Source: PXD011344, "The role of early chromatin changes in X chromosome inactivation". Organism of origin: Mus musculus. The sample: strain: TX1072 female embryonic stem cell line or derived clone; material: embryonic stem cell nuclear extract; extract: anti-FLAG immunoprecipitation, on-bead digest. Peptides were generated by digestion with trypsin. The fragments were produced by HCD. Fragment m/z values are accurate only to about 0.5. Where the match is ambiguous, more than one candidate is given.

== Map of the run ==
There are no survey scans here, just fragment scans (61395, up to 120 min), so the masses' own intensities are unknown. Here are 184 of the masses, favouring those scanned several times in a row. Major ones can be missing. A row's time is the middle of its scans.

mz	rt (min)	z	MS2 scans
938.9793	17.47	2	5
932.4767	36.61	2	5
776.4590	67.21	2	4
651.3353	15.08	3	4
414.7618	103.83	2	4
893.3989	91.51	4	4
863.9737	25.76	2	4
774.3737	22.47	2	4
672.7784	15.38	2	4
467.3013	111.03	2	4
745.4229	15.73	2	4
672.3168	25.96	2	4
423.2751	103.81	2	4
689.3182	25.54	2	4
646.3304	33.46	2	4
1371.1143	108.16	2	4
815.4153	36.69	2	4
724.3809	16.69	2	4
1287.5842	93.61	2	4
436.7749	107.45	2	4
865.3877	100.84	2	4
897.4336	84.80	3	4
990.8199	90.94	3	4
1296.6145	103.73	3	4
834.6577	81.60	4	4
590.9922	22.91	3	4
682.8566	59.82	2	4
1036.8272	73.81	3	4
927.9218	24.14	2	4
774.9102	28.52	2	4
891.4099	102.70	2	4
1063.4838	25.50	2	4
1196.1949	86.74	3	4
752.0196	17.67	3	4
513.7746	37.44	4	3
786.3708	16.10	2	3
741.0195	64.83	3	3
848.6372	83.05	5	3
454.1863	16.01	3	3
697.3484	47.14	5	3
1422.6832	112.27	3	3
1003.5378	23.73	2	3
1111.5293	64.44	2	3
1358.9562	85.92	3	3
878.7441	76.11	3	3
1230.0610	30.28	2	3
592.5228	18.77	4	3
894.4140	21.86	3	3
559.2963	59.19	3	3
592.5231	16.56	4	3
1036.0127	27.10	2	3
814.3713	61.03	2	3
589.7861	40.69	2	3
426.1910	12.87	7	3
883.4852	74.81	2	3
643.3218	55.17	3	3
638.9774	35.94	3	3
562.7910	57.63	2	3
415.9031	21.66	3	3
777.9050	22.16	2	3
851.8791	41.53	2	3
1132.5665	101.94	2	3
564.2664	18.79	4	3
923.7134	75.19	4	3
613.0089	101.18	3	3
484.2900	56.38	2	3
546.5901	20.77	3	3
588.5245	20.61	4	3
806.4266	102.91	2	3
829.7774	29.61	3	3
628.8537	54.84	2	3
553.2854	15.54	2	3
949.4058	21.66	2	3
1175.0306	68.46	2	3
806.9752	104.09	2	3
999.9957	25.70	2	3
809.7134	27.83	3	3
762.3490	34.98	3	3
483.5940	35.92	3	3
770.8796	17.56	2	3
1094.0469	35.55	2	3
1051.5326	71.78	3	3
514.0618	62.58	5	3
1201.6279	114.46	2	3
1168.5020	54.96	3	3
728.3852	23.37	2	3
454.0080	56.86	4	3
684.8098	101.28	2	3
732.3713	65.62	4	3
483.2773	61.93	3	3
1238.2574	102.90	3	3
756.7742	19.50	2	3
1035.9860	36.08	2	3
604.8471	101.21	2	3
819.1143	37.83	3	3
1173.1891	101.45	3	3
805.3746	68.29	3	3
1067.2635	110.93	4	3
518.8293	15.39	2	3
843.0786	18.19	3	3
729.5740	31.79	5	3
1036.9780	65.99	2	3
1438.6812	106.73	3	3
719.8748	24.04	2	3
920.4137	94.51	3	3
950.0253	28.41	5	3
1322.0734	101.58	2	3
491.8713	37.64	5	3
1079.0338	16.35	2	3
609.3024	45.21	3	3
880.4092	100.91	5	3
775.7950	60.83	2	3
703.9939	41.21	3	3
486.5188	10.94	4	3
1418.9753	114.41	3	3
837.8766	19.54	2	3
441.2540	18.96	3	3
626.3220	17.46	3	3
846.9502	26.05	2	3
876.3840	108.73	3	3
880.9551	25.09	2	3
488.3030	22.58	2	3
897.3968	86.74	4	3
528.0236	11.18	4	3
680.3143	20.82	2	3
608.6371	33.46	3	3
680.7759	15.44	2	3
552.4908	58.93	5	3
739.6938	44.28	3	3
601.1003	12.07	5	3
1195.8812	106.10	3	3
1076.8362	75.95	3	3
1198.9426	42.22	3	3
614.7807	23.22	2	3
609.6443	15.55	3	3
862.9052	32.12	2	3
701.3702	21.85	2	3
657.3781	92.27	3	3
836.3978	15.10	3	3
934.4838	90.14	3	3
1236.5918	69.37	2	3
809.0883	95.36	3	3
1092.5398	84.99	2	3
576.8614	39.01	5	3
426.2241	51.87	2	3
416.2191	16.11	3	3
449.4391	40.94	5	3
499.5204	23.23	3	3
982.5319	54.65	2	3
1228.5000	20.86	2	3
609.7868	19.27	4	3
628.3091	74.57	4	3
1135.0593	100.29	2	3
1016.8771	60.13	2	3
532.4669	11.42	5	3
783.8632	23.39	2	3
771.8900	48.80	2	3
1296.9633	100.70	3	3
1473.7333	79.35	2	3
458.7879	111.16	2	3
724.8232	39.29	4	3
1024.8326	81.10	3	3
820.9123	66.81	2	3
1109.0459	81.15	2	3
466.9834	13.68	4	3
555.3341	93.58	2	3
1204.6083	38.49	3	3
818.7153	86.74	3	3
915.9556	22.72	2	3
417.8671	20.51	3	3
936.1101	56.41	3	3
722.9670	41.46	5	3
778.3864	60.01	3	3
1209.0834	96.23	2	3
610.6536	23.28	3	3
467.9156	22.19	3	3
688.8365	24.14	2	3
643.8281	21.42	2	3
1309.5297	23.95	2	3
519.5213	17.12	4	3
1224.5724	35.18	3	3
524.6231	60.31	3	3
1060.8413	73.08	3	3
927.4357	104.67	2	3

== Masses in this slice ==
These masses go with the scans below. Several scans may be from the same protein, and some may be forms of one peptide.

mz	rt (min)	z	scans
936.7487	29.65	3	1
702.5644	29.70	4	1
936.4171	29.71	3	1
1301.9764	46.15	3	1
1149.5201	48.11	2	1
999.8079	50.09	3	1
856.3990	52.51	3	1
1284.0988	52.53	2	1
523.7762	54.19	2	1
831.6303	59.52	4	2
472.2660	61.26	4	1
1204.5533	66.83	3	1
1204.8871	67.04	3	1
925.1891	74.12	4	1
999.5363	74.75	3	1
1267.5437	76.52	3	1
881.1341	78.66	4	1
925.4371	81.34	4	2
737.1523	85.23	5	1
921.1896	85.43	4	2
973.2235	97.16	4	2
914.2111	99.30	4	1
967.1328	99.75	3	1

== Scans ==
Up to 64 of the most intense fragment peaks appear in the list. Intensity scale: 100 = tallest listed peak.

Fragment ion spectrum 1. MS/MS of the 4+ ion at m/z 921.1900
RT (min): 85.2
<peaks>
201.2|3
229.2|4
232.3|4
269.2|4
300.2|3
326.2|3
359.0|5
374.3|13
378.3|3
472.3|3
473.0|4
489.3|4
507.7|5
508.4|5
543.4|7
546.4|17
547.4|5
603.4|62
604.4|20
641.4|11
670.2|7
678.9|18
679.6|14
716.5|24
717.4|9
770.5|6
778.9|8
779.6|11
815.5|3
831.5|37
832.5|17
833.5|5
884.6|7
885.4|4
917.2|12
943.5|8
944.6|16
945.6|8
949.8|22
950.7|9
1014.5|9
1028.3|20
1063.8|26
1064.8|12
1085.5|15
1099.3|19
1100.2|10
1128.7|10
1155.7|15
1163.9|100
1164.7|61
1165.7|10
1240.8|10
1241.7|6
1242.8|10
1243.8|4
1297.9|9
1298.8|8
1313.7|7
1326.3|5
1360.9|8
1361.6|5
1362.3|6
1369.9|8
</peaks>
Putative peptide: ADLMDRLQAALDNEAGGRPAMEPGNGSLDLGGDAAGR
Conf.: secure, 99%
From: Heterogeneous nuclear ribonucleoprotein U (Hnrnpu, Q8VEK3)
Interpreted peaks: 232.3 is y2; 300.2 is b3; 359.0 is y8++; 374.3 is y4; 473.0 is y10++; 489.3 is y5; 543.4 is b10++; 546.4 is y6; 547.4 is y6 iso1; 603.4 is y7; 604.4 is y7 iso1; 678.9 is y15++; 716.5 is y8; 717.4 is y8 iso1; 778.9 is b14++; 815.5 is b7; 831.5 is y9; 832.5 is y9 iso1; 943.5 is b8; 944.6 is y10; 945.6 is y10 iso1; 949.8 is b18++; 1014.5 is b9; 1028.3 is y22++; 1063.8 is y23++; 1085.5 is b10; 1099.3 is b21++; 1163.9 is b22++; 1240.8 is b24++; 1242.8 is y26++; 1297.9 is b25++; 1313.7 is b12; 1360.9 is b27-H2O++; 1369.9 is b27++

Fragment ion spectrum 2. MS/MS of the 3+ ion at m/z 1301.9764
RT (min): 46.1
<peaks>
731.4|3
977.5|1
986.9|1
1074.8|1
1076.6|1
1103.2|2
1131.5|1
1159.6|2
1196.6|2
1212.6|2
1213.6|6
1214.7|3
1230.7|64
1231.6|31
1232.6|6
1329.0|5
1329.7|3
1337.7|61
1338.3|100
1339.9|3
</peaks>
Putative peptide: no reliable match

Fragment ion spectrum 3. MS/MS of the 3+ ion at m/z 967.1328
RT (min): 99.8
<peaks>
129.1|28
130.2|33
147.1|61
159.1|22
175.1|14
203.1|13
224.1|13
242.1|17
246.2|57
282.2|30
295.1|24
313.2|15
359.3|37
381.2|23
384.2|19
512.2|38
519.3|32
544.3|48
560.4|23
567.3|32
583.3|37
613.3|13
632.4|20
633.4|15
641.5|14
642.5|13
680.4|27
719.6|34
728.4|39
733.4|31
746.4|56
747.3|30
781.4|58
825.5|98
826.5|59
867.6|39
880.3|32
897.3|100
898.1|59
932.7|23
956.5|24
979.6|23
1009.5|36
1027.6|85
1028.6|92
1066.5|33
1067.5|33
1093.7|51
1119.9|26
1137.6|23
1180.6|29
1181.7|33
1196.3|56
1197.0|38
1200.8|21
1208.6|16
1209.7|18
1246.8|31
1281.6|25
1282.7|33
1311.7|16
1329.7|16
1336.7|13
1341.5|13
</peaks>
Putative peptide: no peptide assigned

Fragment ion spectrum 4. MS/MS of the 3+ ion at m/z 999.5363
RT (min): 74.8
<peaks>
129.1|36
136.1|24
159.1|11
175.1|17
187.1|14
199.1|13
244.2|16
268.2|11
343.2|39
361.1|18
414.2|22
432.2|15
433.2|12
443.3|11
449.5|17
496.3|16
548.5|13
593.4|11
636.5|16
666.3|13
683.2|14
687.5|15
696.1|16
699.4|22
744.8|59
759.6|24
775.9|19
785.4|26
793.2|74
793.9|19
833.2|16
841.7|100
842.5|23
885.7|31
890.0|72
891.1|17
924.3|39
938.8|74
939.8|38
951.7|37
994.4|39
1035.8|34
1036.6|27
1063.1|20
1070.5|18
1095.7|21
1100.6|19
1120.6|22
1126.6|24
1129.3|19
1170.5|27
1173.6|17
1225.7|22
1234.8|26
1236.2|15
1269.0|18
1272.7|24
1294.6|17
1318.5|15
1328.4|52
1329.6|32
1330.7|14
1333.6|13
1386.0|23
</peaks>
Putative peptide: GTMAAPAVVEPPPPPPPPPTPTPPPPPPAPK
Conf.: secure, 99%
From: Formin-binding protein 4 (Fnbp4, Q6ZQ03)
Interpreted peaks: 129.1 is y1-H2O; 159.1 is b2; 244.2 is y2; 343.2 is b4-H2O; 361.1 is b4; 414.2 is b5-H2O; 432.2 is b5; 449.5 is y9++; 548.5 is y11++; 696.1 is y14++; 699.4 is b8; 744.8 is y15++; 793.2 is y16++; 841.7 is y17++; 890.0 is y18++; 938.8 is y19++; 951.7 is b20++; 1035.8 is y21++; 1095.7 is y11; 1225.7 is y25-H2O++; 1234.8 is y25++

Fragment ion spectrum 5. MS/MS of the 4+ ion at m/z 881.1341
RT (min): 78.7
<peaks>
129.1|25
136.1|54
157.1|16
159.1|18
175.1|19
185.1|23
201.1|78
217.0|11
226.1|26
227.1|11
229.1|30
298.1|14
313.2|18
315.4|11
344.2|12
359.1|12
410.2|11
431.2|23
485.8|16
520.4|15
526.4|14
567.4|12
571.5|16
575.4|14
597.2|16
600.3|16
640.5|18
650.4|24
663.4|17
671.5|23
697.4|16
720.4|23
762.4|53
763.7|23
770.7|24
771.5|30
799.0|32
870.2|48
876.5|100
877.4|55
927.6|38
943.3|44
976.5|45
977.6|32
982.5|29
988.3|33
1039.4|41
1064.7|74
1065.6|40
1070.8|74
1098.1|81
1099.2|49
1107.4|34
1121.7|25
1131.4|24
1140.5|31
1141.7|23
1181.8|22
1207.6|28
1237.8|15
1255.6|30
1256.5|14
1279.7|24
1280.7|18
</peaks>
Putative peptide: SPQPPVEEEDEHFDDTVVCLDTYNCDLHFK
Conf.: probable, 90%
From: Heterogeneous nuclear ribonucleoprotein U (Hnrnpu, Q8VEK3)
Interpreted peaks: 129.1 is y1-H2O; 136.1 is Imm-Y; 157.1 is a2; 185.1 is b2; 313.2 is b3; 410.2 is b4; 431.2 is y3; 520.4 is y8++; 526.4 is y4-H2O; 762.4 is y6; 876.5 is b15++ or y7; 943.3 is y16++; 976.5 is b17++; 1039.4 is y8; 1070.8 is y27+++; 1140.5 is y9; 1141.7 is y9 iso1; 1207.6 is y20++; 1255.6 is y10; 1256.5 is y10 iso1

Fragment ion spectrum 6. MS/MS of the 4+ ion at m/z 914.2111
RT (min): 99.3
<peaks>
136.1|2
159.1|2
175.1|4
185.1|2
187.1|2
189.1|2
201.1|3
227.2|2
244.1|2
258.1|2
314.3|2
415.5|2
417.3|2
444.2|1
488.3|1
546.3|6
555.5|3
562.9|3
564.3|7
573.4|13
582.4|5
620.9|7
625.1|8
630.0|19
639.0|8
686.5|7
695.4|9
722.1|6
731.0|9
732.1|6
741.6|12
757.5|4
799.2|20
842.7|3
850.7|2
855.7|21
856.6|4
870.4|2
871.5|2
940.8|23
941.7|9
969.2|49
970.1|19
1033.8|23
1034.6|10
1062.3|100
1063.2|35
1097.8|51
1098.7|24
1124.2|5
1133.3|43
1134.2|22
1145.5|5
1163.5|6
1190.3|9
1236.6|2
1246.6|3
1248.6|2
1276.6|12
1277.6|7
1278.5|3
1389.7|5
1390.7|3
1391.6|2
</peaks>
Putative peptide: TSSEDLRDATSLLAAGEGGLLDEVEPLRPDELER
Conf.: secure, 99%
From: SLAIN motif-containing protein 2 (Slain2, Q8CI08)
Interpreted peaks: 175.1 is y1; 189.1 is b2; 258.1 is b3-H2O; 417.3 is y3; 546.3 is y4; 562.9 is y9++; 582.4 is b11++; 630.0 is b12-H2O++; 639.0 is b12++; 695.4 is b13++; 731.0 is b14++; 741.6 is y12++; 799.2 is y13++; 855.7 is y14++; 940.8 is y16++; 969.2 is y17++; 1033.8 is y18++; 1062.3 is y19++; 1097.8 is y20++; 1124.2 is y21-H2O++; 1133.3 is y21++; 1145.5 is b11-H2O; 1163.5 is b11; 1276.6 is b12; 1277.6 is b12 iso1; 1389.7 is b13; 1390.7 is b13 iso1

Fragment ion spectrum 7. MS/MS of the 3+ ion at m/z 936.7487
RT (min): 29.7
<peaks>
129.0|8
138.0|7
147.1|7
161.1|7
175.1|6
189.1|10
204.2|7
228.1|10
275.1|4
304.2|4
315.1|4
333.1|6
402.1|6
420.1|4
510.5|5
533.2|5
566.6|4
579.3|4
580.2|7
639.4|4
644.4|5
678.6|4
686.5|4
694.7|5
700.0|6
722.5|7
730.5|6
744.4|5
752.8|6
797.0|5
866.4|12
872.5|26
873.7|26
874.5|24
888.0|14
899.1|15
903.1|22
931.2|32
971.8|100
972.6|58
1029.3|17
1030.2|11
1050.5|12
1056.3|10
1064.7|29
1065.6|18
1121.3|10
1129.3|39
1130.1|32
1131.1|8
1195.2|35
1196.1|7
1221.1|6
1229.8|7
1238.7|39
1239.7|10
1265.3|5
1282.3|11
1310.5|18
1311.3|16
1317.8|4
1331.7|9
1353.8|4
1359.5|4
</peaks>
Putative peptide: TSGSSMEADPNARPEEEARWEVCQ(+0.98)K
Conf.: uncertain, 40%
Other candidates: TSGSSMEADPN(+0.98)ARPEEEARWEVCQK (outside chance, 20%); another sequence or form (uncertain, 40%)
From: NEDD4-binding protein 3 (N4bp3, Q8C7U1), if the peptide is right
Interpreted peaks for the first candidate: 129.0 is y1-H2O; 147.1 is y1; 161.1 is a2; 189.1 is b2; 228.1 is b3-H2O; 304.2 is y5++; 315.1 is b4-H2O; 333.1 is b4; 402.1 is b5-H2O; 420.1 is b5; 533.2 is b6-H2O; 752.8 is y12++; 866.4 is b9 or y14++; 888.0 is b24+++; 903.1 is y24+++; 971.8 is y16++; 1029.3 is y17++; 1056.3 is y18-H2O++; 1064.7 is y18++; 1129.3 is y19++; 1195.2 is y20++; 1238.7 is y21++; 1282.3 is y22++; 1310.5 is y23++; 1331.7 is b24++

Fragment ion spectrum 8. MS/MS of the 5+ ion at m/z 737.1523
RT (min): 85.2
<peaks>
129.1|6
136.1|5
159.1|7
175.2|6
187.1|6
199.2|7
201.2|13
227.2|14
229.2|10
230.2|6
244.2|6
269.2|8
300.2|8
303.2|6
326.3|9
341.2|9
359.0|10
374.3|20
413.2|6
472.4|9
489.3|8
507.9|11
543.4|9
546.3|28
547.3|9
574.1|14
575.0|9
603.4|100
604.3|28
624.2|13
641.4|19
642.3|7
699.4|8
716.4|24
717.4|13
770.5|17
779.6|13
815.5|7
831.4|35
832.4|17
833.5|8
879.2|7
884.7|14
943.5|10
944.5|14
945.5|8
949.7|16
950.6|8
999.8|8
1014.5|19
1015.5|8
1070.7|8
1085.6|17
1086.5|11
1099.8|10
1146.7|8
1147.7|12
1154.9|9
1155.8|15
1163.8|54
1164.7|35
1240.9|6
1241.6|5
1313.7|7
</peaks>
The same neutral mass as scan 1, at another charge and at about the same time. Recurring here: that scan's y4, y5, y6, y7, y8, y8++, y9 and y10.
Putative peptide: ADLMDRLQAALDNEAGGRPAMEPGNGSLDLGGDAAGR
Conf.: secure, 99%
From: Heterogeneous nuclear ribonucleoprotein U (Hnrnpu, Q8VEK3)
Interpreted peaks: 159.1 is a2; 175.2 is y1; 187.1 is b2; 300.2 is b3; 303.2 is y3; 359.0 is y8++; 374.3 is y4; 413.2 is b4-H2O; 472.4 is b8++; 489.3 is y5; 507.9 is b9++; 543.4 is b10++; 546.3 is y6; 547.3 is y6 iso1; 603.4 is y7; 604.3 is y7 iso1; 699.4 is y8-NH3; 716.4 is y8; 717.4 is y8 iso1; 815.5 is b7; 831.4 is y9; 832.4 is y9 iso1; 943.5 is b8; 944.5 is y10; 945.5 is y10 iso1; 949.7 is b18++; 999.8 is y21++; 1014.5 is b9 or y11-NH3; 1085.6 is b10; 1086.5 is b10 iso1; 1163.8 is b22++; 1240.9 is b24++; 1241.6 is y14-H2O; 1313.7 is b12

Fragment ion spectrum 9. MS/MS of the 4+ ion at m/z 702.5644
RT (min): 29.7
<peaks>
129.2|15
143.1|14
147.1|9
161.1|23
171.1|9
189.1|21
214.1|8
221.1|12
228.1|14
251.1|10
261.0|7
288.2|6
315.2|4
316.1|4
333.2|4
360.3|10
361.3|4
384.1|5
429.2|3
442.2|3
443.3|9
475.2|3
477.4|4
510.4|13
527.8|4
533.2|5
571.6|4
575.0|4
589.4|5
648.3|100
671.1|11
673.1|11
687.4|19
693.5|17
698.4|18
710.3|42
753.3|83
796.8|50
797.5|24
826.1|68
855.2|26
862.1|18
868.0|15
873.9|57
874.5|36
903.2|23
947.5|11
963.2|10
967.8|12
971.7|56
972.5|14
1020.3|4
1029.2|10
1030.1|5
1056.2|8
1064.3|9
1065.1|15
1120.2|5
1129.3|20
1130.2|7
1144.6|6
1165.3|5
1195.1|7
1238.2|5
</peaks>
Putative peptide: TSGSSMEADPNARPEEEARWEVCQK
Conf.: secure, 99%
From: NEDD4-binding protein 3 (N4bp3, Q8C7U1)
Interpreted peaks: 129.2 is y1-H2O; 147.1 is y1; 161.1 is a2; 171.1 is b2-H2O; 189.1 is b2; 228.1 is b3-H2O; 315.2 is b4-H2O; 333.2 is b4; 360.3 is y3-H2O; 477.4 is y4; 510.4 is y8++; 533.2 is b6-H2O; 589.4 is y5-NH3; 648.3 is y16+++; 698.4 is precursor-H2O++++; 710.3 is y18+++; 753.3 is y19+++; 796.8 is y20+++; 826.1 is y21+++; 873.9 is y23+++; 963.2 is b10 or y16-NH3++; 971.7 is y16++; 1029.2 is y17++; 1064.3 is y18++; 1129.3 is y19++; 1238.2 is y21++

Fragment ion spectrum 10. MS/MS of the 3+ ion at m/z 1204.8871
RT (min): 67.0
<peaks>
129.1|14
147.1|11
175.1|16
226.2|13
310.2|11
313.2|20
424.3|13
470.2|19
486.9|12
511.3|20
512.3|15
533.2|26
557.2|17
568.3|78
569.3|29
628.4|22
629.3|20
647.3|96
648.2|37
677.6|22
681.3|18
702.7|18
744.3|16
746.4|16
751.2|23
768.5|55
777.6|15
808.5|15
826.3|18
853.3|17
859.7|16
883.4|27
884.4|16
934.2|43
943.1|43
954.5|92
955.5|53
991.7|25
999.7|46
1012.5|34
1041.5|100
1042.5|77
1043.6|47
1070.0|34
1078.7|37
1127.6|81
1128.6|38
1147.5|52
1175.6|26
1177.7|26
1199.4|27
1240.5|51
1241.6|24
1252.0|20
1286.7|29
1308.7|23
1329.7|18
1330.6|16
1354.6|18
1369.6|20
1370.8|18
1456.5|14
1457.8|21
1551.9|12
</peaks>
Putative peptide: SSSDRNPPLSPQSSIDSELSASELDEDSIGSNYK picked at isotope +1
Conf.: favoured, 80%
Other candidates: SSSDRNPPLSPQ(+0.98)SSIDSELSASELDEDSIGSNYK (outside chance, 5%); another sequence or form (outside chance, 15%)
From: SLAIN motif-containing protein 2 (Slain2, Q8CI08)
Interpreted peaks for the first candidate: 129.1 is y1-H2O; 147.1 is y1; 175.1 is b2; 310.2 is y2; 424.3 is y3; 511.3 is y4; 533.2 is b5; 568.3 is y5; 569.3 is y5 iso1; 647.3 is b6; 648.2 is b6 iso1; 677.6 is b13++; 681.3 is y6; 744.3 is b7; 768.5 is y7; 777.6 is b15++; 883.4 is y8; 884.4 is y8 iso1; 943.1 is b18++; 954.5 is b9; 955.5 is b9 iso1; 999.7 is b19++; 1012.5 is y9; 1041.5 is b10; 1042.5 is b10 iso1; 1078.7 is b21++; 1127.6 is y10; 1128.6 is y10 iso1; 1175.6 is y33+++; 1177.7 is b23-H2O++; 1240.5 is y11; 1241.6 is y11 iso1; 1329.7 is y25++; 1369.6 is y12; 1370.8 is y12 iso1; 1456.5 is y13

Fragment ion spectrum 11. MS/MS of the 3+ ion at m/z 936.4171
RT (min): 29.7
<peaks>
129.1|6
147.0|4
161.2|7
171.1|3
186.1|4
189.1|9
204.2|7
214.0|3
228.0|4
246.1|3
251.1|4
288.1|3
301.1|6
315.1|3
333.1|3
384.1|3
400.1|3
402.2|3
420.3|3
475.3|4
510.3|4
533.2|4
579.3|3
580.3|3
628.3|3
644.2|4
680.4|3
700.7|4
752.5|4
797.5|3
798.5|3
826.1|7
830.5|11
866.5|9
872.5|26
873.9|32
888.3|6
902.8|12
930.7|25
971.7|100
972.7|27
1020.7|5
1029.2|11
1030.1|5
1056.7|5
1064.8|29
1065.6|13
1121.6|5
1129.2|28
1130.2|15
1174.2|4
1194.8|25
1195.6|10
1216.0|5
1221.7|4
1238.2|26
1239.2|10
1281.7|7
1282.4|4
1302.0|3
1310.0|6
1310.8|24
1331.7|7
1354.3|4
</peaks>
The same neutral mass as scan 9, at another charge and at about the same time. Shared peaks include scan 9's y1, y8++, y16++, y17++, y18++, y19++, y21++ and y23+++.
Putative peptide: TSGSSMEADPNARPEEEARWEVCQK
Conf.: secure, 99%
From: NEDD4-binding protein 3 (N4bp3, Q8C7U1)
Interpreted peaks: 147.0 is y1; 161.2 is a2; 171.1 is b2-H2O; 189.1 is b2; 228.0 is b3-H2O; 246.1 is b3; 315.1 is b4-H2O; 333.1 is b4; 402.2 is b5-H2O; 420.3 is b5; 510.3 is y8++; 533.2 is b6-H2O; 752.5 is y12++; 830.5 is b16++ or y13++; 873.9 is y23+++; 902.8 is y24+++; 971.7 is y16++; 1029.2 is y17++; 1064.8 is y18++; 1129.2 is y19++; 1194.8 is y20++; 1238.2 is y21++; 1281.7 is y22++; 1310.0 is y23++

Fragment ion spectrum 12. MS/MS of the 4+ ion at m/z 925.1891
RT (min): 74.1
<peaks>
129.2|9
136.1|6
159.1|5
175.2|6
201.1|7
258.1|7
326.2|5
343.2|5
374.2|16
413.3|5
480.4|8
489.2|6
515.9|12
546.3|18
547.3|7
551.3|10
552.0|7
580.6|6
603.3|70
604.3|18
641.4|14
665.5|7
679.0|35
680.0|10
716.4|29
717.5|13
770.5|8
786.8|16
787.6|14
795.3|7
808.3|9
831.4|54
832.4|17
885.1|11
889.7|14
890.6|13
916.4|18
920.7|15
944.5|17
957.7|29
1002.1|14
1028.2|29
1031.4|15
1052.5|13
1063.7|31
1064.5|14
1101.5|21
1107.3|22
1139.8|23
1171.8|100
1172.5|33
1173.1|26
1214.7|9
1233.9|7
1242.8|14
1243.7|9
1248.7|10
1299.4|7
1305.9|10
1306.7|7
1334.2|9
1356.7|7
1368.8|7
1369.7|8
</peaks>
Against scan 1, this peptide measures about 16.00 Da heavier. The peaks in common include that scan's y6, y7, y8, y10, y15++, y22++, y23++ and y26++. Shifted by that mass, divided by the ion's charge: scan 1's b10 to 1101.5, b10++ to 551.3, b14++ to 786.8, b18++ to 957.7, b21++ to 1107.3.
Putative peptide: ADLM(+15.99)DRLQAALDNEAGGRPAMEPGNGSLDLGGDAAGR
Conf.: secure, 99%
From: Heterogeneous nuclear ribonucleoprotein U (Hnrnpu, Q8VEK3)
Interpreted peaks: 159.1 is a2; 175.2 is y1; 374.2 is y4; 480.4 is b8++; 489.2 is y5; 515.9 is b9++; 546.3 is y6; 547.3 is y6 iso1; 551.3 is b10++; 603.3 is y7; 604.3 is y7 iso1; 665.5 is b12++; 679.0 is y15++; 716.4 is y8; 717.5 is y8 iso1; 786.8 is b14++; 831.4 is y9 or b7; 920.7 is precursor-H2O++++; 944.5 is y10; 957.7 is b18++; 1028.2 is y22++; 1031.4 is y11; 1063.7 is y23++; 1101.5 is b10; 1107.3 is b21++; 1171.8 is b22++; 1214.7 is b11; 1242.8 is y26++; 1248.7 is b24++; 1299.4 is y27++; 1305.9 is b25++; 1334.2 is b26++; 1356.7 is y15; 1368.8 is b27-H2O++

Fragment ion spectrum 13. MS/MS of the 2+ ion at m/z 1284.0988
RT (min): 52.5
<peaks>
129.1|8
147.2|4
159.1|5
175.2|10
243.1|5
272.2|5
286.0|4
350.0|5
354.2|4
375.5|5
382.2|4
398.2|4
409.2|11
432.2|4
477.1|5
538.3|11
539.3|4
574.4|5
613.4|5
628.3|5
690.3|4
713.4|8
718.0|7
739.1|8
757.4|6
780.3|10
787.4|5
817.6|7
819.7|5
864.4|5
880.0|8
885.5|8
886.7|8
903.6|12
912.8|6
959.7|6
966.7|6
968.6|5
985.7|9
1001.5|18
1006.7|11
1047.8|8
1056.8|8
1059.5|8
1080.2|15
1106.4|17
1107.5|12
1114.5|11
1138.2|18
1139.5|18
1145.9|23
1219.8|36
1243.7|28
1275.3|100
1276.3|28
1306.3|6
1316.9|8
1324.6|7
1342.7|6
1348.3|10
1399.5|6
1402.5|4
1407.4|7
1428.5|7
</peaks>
Putative peptide: ERQITEEDLEGKTEEEIEMMK
Conf.: secure, 99%
From: U4/U6.U5 small nuclear ribonucleoprotein 27 kDa protein (Snrnp27, Q8K194)
Interpreted peaks: 129.1 is y1-H2O; 147.2 is y1; 409.2 is y3; 538.3 is y4; 539.3 is y4 iso1; 628.3 is b5; 757.4 is b6; 780.3 is y6; 1001.5 is b8; 1006.7 is b17-H2O++; 1080.2 is b18++; 1114.5 is b9; 1139.5 is y9; 1219.8 is y20++; 1243.7 is b10; 1275.3 is precursor-H2O++; 1324.6 is y11

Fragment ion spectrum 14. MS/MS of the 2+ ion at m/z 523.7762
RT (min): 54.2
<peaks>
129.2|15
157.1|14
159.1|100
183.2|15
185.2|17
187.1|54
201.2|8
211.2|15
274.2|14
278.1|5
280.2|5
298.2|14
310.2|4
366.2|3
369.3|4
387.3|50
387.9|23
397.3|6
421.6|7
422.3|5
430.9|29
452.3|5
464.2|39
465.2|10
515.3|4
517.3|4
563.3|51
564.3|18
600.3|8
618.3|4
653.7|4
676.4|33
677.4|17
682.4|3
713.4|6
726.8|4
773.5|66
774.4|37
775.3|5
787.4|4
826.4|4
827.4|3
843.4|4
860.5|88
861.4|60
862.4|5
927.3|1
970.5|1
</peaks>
Putative peptide: SVSPLVWCR
Conf.: secure, 99%
From: SLAIN motif-containing protein 2 (Slain2, Q8CI08)
Interpreted peaks: 157.1 is y1-H2O; 187.1 is b2; 274.2 is b3; 278.1 is y2; 387.3 is y6++; 430.9 is y7++; 464.2 is y3; 465.2 is y3 iso1; 563.3 is y4; 564.3 is y4 iso1; 676.4 is y5; 677.4 is y5 iso1; 773.5 is y6; 774.4 is y6 iso1; 843.4 is y7-NH3; 860.5 is y7; 861.4 is y7 iso1

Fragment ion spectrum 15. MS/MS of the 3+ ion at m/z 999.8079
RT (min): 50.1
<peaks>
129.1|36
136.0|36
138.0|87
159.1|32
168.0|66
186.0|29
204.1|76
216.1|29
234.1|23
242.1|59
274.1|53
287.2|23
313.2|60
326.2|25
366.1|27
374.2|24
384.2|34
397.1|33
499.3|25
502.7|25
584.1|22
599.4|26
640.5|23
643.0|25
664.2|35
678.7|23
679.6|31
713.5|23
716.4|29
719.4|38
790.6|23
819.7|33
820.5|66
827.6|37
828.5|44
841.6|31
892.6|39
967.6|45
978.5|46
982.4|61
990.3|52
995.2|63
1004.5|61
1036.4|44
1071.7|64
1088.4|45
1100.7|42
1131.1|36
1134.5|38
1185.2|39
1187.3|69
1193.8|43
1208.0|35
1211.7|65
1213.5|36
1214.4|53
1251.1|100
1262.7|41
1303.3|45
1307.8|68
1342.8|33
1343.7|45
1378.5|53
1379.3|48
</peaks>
Putative peptide: LQAALDNEAGGRPAM(+15.99)EPGN(+0.98)GSLDLGGDAAGR
Conf.: favoured, 80%
Other candidates: LQAALDN(+0.98)EAGGRPAM(+15.99)EPGNGSLDLGGDAAGR (outside chance, 5%); another sequence or form (outside chance, 15%)
From: Heterogeneous nuclear ribonucleoprotein U (Hnrnpu, Q8VEK3)
Interpreted peaks for the first candidate: 242.1 is b2; 313.2 is b3; 366.1 is b4-H2O; 374.2 is y4; 384.2 is b4; 679.6 is y15++; 716.4 is y8; 1036.4 is y22++; 1088.4 is y12; 1193.8 is y25++; 1251.1 is y26++; 1307.8 is y27++; 1378.5 is y29++

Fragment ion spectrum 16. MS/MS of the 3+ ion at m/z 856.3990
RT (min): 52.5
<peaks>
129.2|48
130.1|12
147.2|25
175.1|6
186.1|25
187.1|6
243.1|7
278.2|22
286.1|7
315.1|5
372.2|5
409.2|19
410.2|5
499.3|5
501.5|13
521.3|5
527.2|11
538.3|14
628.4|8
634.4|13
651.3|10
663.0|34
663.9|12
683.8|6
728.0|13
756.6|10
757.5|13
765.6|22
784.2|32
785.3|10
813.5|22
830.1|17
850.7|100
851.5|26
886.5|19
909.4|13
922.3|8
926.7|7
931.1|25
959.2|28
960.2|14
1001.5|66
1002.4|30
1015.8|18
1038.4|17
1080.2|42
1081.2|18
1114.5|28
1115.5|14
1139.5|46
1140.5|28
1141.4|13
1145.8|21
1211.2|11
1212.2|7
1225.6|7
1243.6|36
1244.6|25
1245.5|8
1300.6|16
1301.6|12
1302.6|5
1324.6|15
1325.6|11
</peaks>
The same neutral mass as scan 13, in a different charge state and at about the same time. Recurring here: scan 13's b9, b10, b18++, y1, y3, y4, y9 and y11.
Putative peptide: ERQITEEDLEGKTEEEIEMMK
Conf.: secure, 99%
From: U4/U6.U5 small nuclear ribonucleoprotein 27 kDa protein (Snrnp27, Q8K194)
Interpreted peaks: 129.2 is y1-H2O; 147.2 is y1; 278.2 is y2; 286.1 is b2; 409.2 is y3; 410.2 is y3 iso1; 499.3 is a4; 501.5 is b8++; 521.3 is y4-NH3; 527.2 is b4; 538.3 is y4; 628.4 is b5; 634.4 is y10++; 651.3 is y5; 663.0 is y11++; 756.6 is b13-H2O++; 757.5 is b6; 765.6 is b13++; 784.2 is y13++; 813.5 is y20+++; 830.1 is b14++; 850.7 is precursor-H2O+++; 886.5 is b7; 909.4 is y7; 959.2 is b16++; 1001.5 is b8; 1002.4 is b8 iso1; 1015.8 is b17++; 1038.4 is y8; 1080.2 is b18++; 1114.5 is b9; 1115.5 is b9 iso1; 1139.5 is y9; 1140.5 is y9 iso1; 1145.8 is b19++; 1211.2 is b20++; 1225.6 is b10-H2O; 1243.6 is b10; 1244.6 is b10 iso1; 1300.6 is b11; 1301.6 is b11 iso1; 1324.6 is y11; 1325.6 is y11 iso1

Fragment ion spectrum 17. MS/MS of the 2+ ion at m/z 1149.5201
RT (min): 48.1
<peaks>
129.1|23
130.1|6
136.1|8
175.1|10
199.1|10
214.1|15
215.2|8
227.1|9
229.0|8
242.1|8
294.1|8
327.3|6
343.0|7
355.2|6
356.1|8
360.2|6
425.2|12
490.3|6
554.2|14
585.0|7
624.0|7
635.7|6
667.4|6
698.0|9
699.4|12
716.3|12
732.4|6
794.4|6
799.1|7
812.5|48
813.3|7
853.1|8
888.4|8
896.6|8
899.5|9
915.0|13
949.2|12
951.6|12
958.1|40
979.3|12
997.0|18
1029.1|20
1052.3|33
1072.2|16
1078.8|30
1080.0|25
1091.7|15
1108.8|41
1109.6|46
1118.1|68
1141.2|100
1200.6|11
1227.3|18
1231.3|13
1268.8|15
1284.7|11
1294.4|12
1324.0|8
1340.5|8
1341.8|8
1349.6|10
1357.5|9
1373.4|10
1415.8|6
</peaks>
Putative peptide: QITEEDLEGKTEEEIEMM(+15.99)K
Conf.: favoured, 80%
Other candidates: QITEEDLEGKTEEEIEM(+15.99)MK (outside chance, 15%)
From: U4/U6.U5 small nuclear ribonucleoprotein 27 kDa protein (Snrnp27, Q8K194)
Interpreted peaks for the first candidate: 129.1 is y1-H2O; 214.1 is a2; 242.1 is b2; 294.1 is y2; 343.0 is b3; 425.2 is y3; 554.2 is y4; 667.4 is y5; 699.4 is b6-NH3; 716.3 is b6; 812.5 is b7-NH3; 813.3 is b7-NH3 iso1; 958.1 is b8; 1029.1 is y17++; 1340.5 is y11; 1373.4 is b12

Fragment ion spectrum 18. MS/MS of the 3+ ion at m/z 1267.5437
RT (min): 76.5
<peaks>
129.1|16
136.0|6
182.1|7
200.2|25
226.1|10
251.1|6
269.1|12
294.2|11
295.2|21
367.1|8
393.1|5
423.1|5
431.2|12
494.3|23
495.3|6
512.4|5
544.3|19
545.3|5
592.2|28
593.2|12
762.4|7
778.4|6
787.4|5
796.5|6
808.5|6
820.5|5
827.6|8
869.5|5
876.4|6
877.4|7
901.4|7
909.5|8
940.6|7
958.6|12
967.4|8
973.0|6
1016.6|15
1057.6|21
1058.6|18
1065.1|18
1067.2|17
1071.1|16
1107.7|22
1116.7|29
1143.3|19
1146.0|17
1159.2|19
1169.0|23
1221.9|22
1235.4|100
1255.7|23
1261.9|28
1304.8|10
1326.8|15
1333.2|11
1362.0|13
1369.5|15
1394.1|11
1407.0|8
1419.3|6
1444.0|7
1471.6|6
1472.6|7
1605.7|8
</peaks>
Relative to scan 5, this peptide measures about 279.10 Da heavier. Recurring here: that scan's y3, y6 and y10. Moved by the same mass: scan 5's b3 to 592.2 (b5 here).
Putative peptide: AKS(+79.97)PQPPVEEEDEHFDDTVVCLDTYNCDLHFK
Conf.: probable, 95%
From: Heterogeneous nuclear ribonucleoprotein U (Hnrnpu, Q8VEK3)
Interpreted peaks: 129.1 is y1-H2O; 136.0 is Imm-Y; 182.1 is b2-H2O; 200.2 is b2; 269.1 is b3-H3PO4; 294.2 is y2; 367.1 is b3; 431.2 is y3; 494.3 is b5-H3PO4; 495.3 is b5-H3PO4 iso1; 544.3 is y4; 545.3 is y4 iso1; 592.2 is b5; 593.2 is b5 iso1; 762.4 is y6; 778.4 is b14-H3PO4++; 787.4 is b8-H3PO4; 827.6 is b14++; 876.4 is y7; 909.5 is b16-H3PO4++; 958.6 is b16++; 973.0 is y24+++; 1057.6 is b18-H2O++; 1067.2 is b19-H3PO4++; 1116.7 is b20-H3PO4++; 1143.3 is y19++ or b10; 1255.7 is y10; 1369.5 is b12-H2O; 1394.1 is y23++; 1471.6 is y12; 1472.6 is y12 iso1

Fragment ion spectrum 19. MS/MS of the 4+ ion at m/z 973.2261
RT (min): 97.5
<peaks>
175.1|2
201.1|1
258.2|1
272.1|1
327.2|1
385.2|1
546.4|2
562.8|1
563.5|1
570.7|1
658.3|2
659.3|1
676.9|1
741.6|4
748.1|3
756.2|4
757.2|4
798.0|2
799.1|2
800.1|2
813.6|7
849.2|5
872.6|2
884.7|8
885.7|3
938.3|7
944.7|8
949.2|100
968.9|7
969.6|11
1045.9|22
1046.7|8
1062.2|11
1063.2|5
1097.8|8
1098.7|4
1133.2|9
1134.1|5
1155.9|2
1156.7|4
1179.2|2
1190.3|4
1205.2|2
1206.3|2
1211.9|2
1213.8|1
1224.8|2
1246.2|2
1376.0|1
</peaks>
Compared with scan 6, this peptide measures about 236.06 Da heavier. The peaks in common include that scan's y13++, y19++, y20++ and y21++. Shifted by that mass, divided by the ion's charge: that scan's b13++ to 813.6 (b14++ here), b14++ to 849.2 (b15++ here).
Putative peptide: RTS(+79.97)SEDLRDATSLLAAGEGGLLDEVEPLRPDELER
Conf.: uncertain, 55%
Other candidates: RTSS(+79.97)EDLRDATSLLAAGEGGLLDEVEPLRPDELER (outside chance, 35%)
From: SLAIN motif-containing protein 2 (Slain2, Q8CI08)
Interpreted peaks for the first candidate: 258.2 is b2; 327.2 is b3-H3PO4; 658.3 is b6-H3PO4; 659.3 is b6-H3PO4 iso1; 756.2 is b6; 799.1 is y13++; 800.1 is b15-H3PO4++; 813.6 is b14++; 849.2 is b15++; 884.7 is b16++; 1045.9 is y29+++; 1062.2 is y19++; 1097.8 is y20++; 1133.2 is y21++; 1179.2 is y33-H3PO4+++; 1211.9 is y33+++

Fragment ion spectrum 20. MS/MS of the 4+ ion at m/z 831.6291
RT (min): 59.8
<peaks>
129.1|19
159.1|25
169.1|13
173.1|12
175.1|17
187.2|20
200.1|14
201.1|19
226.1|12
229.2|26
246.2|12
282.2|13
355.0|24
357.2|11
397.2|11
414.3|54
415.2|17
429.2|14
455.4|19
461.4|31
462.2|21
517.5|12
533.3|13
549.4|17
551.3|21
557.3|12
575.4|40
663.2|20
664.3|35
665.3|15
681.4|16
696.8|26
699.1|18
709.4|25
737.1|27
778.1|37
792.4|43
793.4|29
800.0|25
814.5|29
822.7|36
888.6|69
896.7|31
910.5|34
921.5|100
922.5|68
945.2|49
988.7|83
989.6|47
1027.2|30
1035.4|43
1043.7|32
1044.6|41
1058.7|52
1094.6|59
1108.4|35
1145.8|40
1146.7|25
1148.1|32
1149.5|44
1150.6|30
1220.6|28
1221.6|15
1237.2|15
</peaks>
Putative peptide: RGTFSDQELDAQSLDDEDDSLQHAVHPALN
Conf.: probable, 90%
From: SLAIN motif-containing protein 2 (Slain2, Q8CI08)
Interpreted peaks: 129.1 is a1; 229.2 is y2-NH3; 246.2 is y2; 414.3 is y4; 415.2 is y4 iso1; 461.4 is b8++; 533.3 is y5-H2O; 549.4 is b5; 551.3 is y5; 575.4 is b10++; 664.3 is b6; 665.3 is b6 iso1; 792.4 is b7; 888.6 is y16++; 921.5 is b8; 922.5 is b8 iso1; 945.2 is y17++; 988.7 is y18++; 1027.2 is b28+++; 1145.8 is y21++; 1149.5 is b10; 1150.6 is b10 iso1; 1220.6 is b11; 1221.6 is b11 iso1

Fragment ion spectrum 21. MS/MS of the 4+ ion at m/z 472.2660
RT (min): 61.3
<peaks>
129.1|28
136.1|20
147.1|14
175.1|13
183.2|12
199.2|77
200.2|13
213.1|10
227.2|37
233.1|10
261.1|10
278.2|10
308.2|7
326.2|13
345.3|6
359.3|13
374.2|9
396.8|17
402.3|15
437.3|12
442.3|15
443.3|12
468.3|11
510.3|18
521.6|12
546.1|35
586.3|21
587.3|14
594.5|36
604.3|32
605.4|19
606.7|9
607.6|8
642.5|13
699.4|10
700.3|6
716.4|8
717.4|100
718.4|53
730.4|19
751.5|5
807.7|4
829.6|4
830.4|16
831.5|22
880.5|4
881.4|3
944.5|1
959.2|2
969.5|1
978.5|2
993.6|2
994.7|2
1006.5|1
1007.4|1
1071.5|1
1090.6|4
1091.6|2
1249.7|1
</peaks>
Putative peptide: DPIPYLPPLEKLPHEK
Conf.: secure, 99%
From: U1 small nuclear ribonucleoprotein 70 kDa (Snrnp70, Q62376)
Interpreted peaks: 129.1 is y1-H2O; 136.1 is Imm-Y; 147.1 is y1; 213.1 is b2; 308.2 is b3-H2O; 326.2 is b3; 396.8 is y10+++; 510.3 is y4; 546.1 is y9++; 586.3 is b5; 594.5 is y10++; 699.4 is b6; 751.5 is y6; 880.5 is y7; 993.6 is y8; 994.7 is y8 iso1; 1006.5 is b9; 1090.6 is y9; 1091.6 is y9 iso1

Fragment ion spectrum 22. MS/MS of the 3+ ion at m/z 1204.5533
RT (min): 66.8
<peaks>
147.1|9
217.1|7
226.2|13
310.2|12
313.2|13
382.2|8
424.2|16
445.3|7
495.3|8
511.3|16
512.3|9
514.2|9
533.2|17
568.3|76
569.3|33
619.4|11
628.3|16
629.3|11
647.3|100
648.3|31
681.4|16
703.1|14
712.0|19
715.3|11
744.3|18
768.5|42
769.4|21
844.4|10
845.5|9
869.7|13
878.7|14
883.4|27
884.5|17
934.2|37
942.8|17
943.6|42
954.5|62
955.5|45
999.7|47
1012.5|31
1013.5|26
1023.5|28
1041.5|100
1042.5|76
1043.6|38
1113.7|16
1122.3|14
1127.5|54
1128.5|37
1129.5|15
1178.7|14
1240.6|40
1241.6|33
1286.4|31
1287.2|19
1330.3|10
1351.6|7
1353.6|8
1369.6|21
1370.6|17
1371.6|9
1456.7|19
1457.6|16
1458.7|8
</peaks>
Putative peptide: SSSDRNPPLSPQSSIDSELSASELDEDSIGSNYK
Conf.: secure, 99%
From: SLAIN motif-containing protein 2 (Slain2, Q8CI08)
Interpreted peaks: 147.1 is y1; 310.2 is y2; 424.2 is y3; 511.3 is y4; 533.2 is b5; 568.3 is y5; 569.3 is y5 iso1; 647.3 is b6; 648.3 is b6 iso1; 681.4 is y6; 744.3 is b7; 768.5 is y7; 769.4 is y7 iso1; 869.7 is b17-H2O++; 878.7 is b17++; 883.4 is y8; 884.5 is y8 iso1; 934.2 is b18-H2O++; 954.5 is b9; 955.5 is b9 iso1; 999.7 is b19++; 1012.5 is y9; 1023.5 is b10-H2O; 1041.5 is b10; 1042.5 is b10 iso1; 1122.3 is b22++; 1127.5 is y10; 1128.5 is y10 iso1; 1240.6 is y11; 1241.6 is y11 iso1; 1286.4 is y24++; 1351.6 is y12-H2O; 1353.6 is b13; 1369.6 is y12; 1370.6 is y12 iso1; 1456.7 is y13; 1457.6 is y13 iso1

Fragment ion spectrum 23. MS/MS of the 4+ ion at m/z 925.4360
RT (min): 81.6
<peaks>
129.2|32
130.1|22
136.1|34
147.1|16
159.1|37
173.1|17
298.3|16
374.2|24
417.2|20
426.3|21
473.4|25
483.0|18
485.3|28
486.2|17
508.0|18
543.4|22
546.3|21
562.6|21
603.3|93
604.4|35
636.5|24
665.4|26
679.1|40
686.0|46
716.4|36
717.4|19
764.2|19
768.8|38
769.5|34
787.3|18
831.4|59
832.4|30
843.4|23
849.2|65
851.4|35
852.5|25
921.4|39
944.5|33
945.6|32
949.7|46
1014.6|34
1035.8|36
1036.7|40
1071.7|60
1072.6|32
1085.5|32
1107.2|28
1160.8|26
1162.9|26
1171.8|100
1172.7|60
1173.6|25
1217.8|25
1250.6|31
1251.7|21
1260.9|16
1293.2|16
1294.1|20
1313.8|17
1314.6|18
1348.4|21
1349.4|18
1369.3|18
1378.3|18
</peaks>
Relative to scan 12, the neutral mass is about 0.99 Da heavier. Shared peaks include that scan's b21++, b22++, y4, y6, y7, y8 and y10.
Putative peptide: ADLMDRLQAALDNEAGGRPAM(+15.99)EPGN(+0.98)GSLDLGGDAAGR
Conf.: favoured, 65%
Other candidates: ADLMDRLQAALDNEAGGRPAM(+15.99)EPGNGSLDLGGDAAGR picked at isotope +1 (outside chance, 15%); ADLMDRLQAALDN(+0.98)EAGGRPAM(+15.99)EPGNGSLDLGGDAAGR (outside chance, 10%)
From: Heterogeneous nuclear ribonucleoprotein U (Hnrnpu, Q8VEK3)
Interpreted peaks for the first candidate: 159.1 is a2; 374.2 is y4; 508.0 is b9++; 543.4 is b10++; 546.3 is y6; 603.3 is y7; 604.4 is y7 iso1; 716.4 is y8; 717.4 is y8 iso1; 831.4 is y9; 832.4 is y9 iso1; 944.5 is y10; 949.7 is b18++; 1014.6 is b9; 1036.7 is y22++; 1085.5 is b10; 1107.2 is b21++; 1171.8 is b22++; 1313.8 is b12; 1369.3 is b27-H2O++; 1378.3 is b27++

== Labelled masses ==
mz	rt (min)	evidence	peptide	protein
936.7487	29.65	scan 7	TSGSSMEADPNARPEEEARWEVCQ(+0.98)K (only a guess)	N4bp3, if the peptide is right
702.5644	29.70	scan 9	TSGSSMEADPNARPEEEARWEVCQK	N4bp3
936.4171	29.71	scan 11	TSGSSMEADPNARPEEEARWEVCQK	N4bp3
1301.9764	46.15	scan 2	unassigned	-
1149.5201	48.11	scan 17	QITEEDLEGKTEEEIEMM(+15.99)K (site uncertain)	Snrnp27
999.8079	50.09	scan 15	LQAALDNEAGGRPAM(+15.99)EPGN(+0.98)GSLDLGGDAAGR (site uncertain)	Hnrnpu
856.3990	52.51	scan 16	ERQITEEDLEGKTEEEIEMMK	Snrnp27
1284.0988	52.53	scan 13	ERQITEEDLEGKTEEEIEMMK	Snrnp27
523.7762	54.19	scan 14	SVSPLVWCR	Slain2
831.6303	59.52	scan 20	RGTFSDQELDAQSLDDEDDSLQHAVHPALN	Slain2
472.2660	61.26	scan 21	DPIPYLPPLEKLPHEK	Snrnp70
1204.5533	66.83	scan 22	SSSDRNPPLSPQSSIDSELSASELDEDSIGSNYK	Slain2
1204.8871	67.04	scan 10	SSSDRNPPLSPQSSIDSELSASELDEDSIGSNYK picked at isotope +1 (uncertain)	Slain2
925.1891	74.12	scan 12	ADLM(+15.99)DRLQAALDNEAGGRPAMEPGNGSLDLGGDAAGR	Hnrnpu
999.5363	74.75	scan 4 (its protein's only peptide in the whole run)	GTMAAPAVVEPPPPPPPPPTPTPPPPPPAPK	Fnbp4 (rests on one peptide)
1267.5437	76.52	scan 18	AKS(+79.97)PQPPVEEEDEHFDDTVVCLDTYNCDLHFK	Hnrnpu
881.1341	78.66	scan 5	SPQPPVEEEDEHFDDTVVCLDTYNCDLHFK	Hnrnpu
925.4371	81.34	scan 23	ADLMDRLQAALDNEAGGRPAM(+15.99)EPGN(+0.98)GSLDLGGDAAGR (modification uncertain)	Hnrnpu
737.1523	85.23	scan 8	ADLMDRLQAALDNEAGGRPAMEPGNGSLDLGGDAAGR	Hnrnpu
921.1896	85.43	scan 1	ADLMDRLQAALDNEAGGRPAMEPGNGSLDLGGDAAGR	Hnrnpu
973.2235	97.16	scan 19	RTS(+79.97)SEDLRDATSLLAAGEGGLLDEVEPLRPDELER (site uncertain)	Slain2
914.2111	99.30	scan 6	TSSEDLRDATSLLAAGEGGLLDEVEPLRPDELER	Slain2
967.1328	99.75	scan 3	unassigned	-

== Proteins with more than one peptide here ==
- Scans 1, 5, 8, 12, 15, 18 and 23: 4 peptides of Heterogeneous nuclear ribonucleoprotein U (Hnrnpu, Q8VEK3). These scans cover residues 32-68 and 245-276 of its 800 residues.
- Scans 6, 10, 14, 19, 20 and 22: 5 peptides of SLAIN motif-containing protein 2 (Slain2, Q8CI08). These scans cover residues 85-119, 145-153, 239-272 and 312-341 of its 581 residues.
- Scans 13, 16 and 17: 2 peptides of U4/U6.U5 small nuclear ribonucleoprotein 27 kDa protein (Snrnp27, Q8K194). These scans cover residues 85-105 of its 155 residues.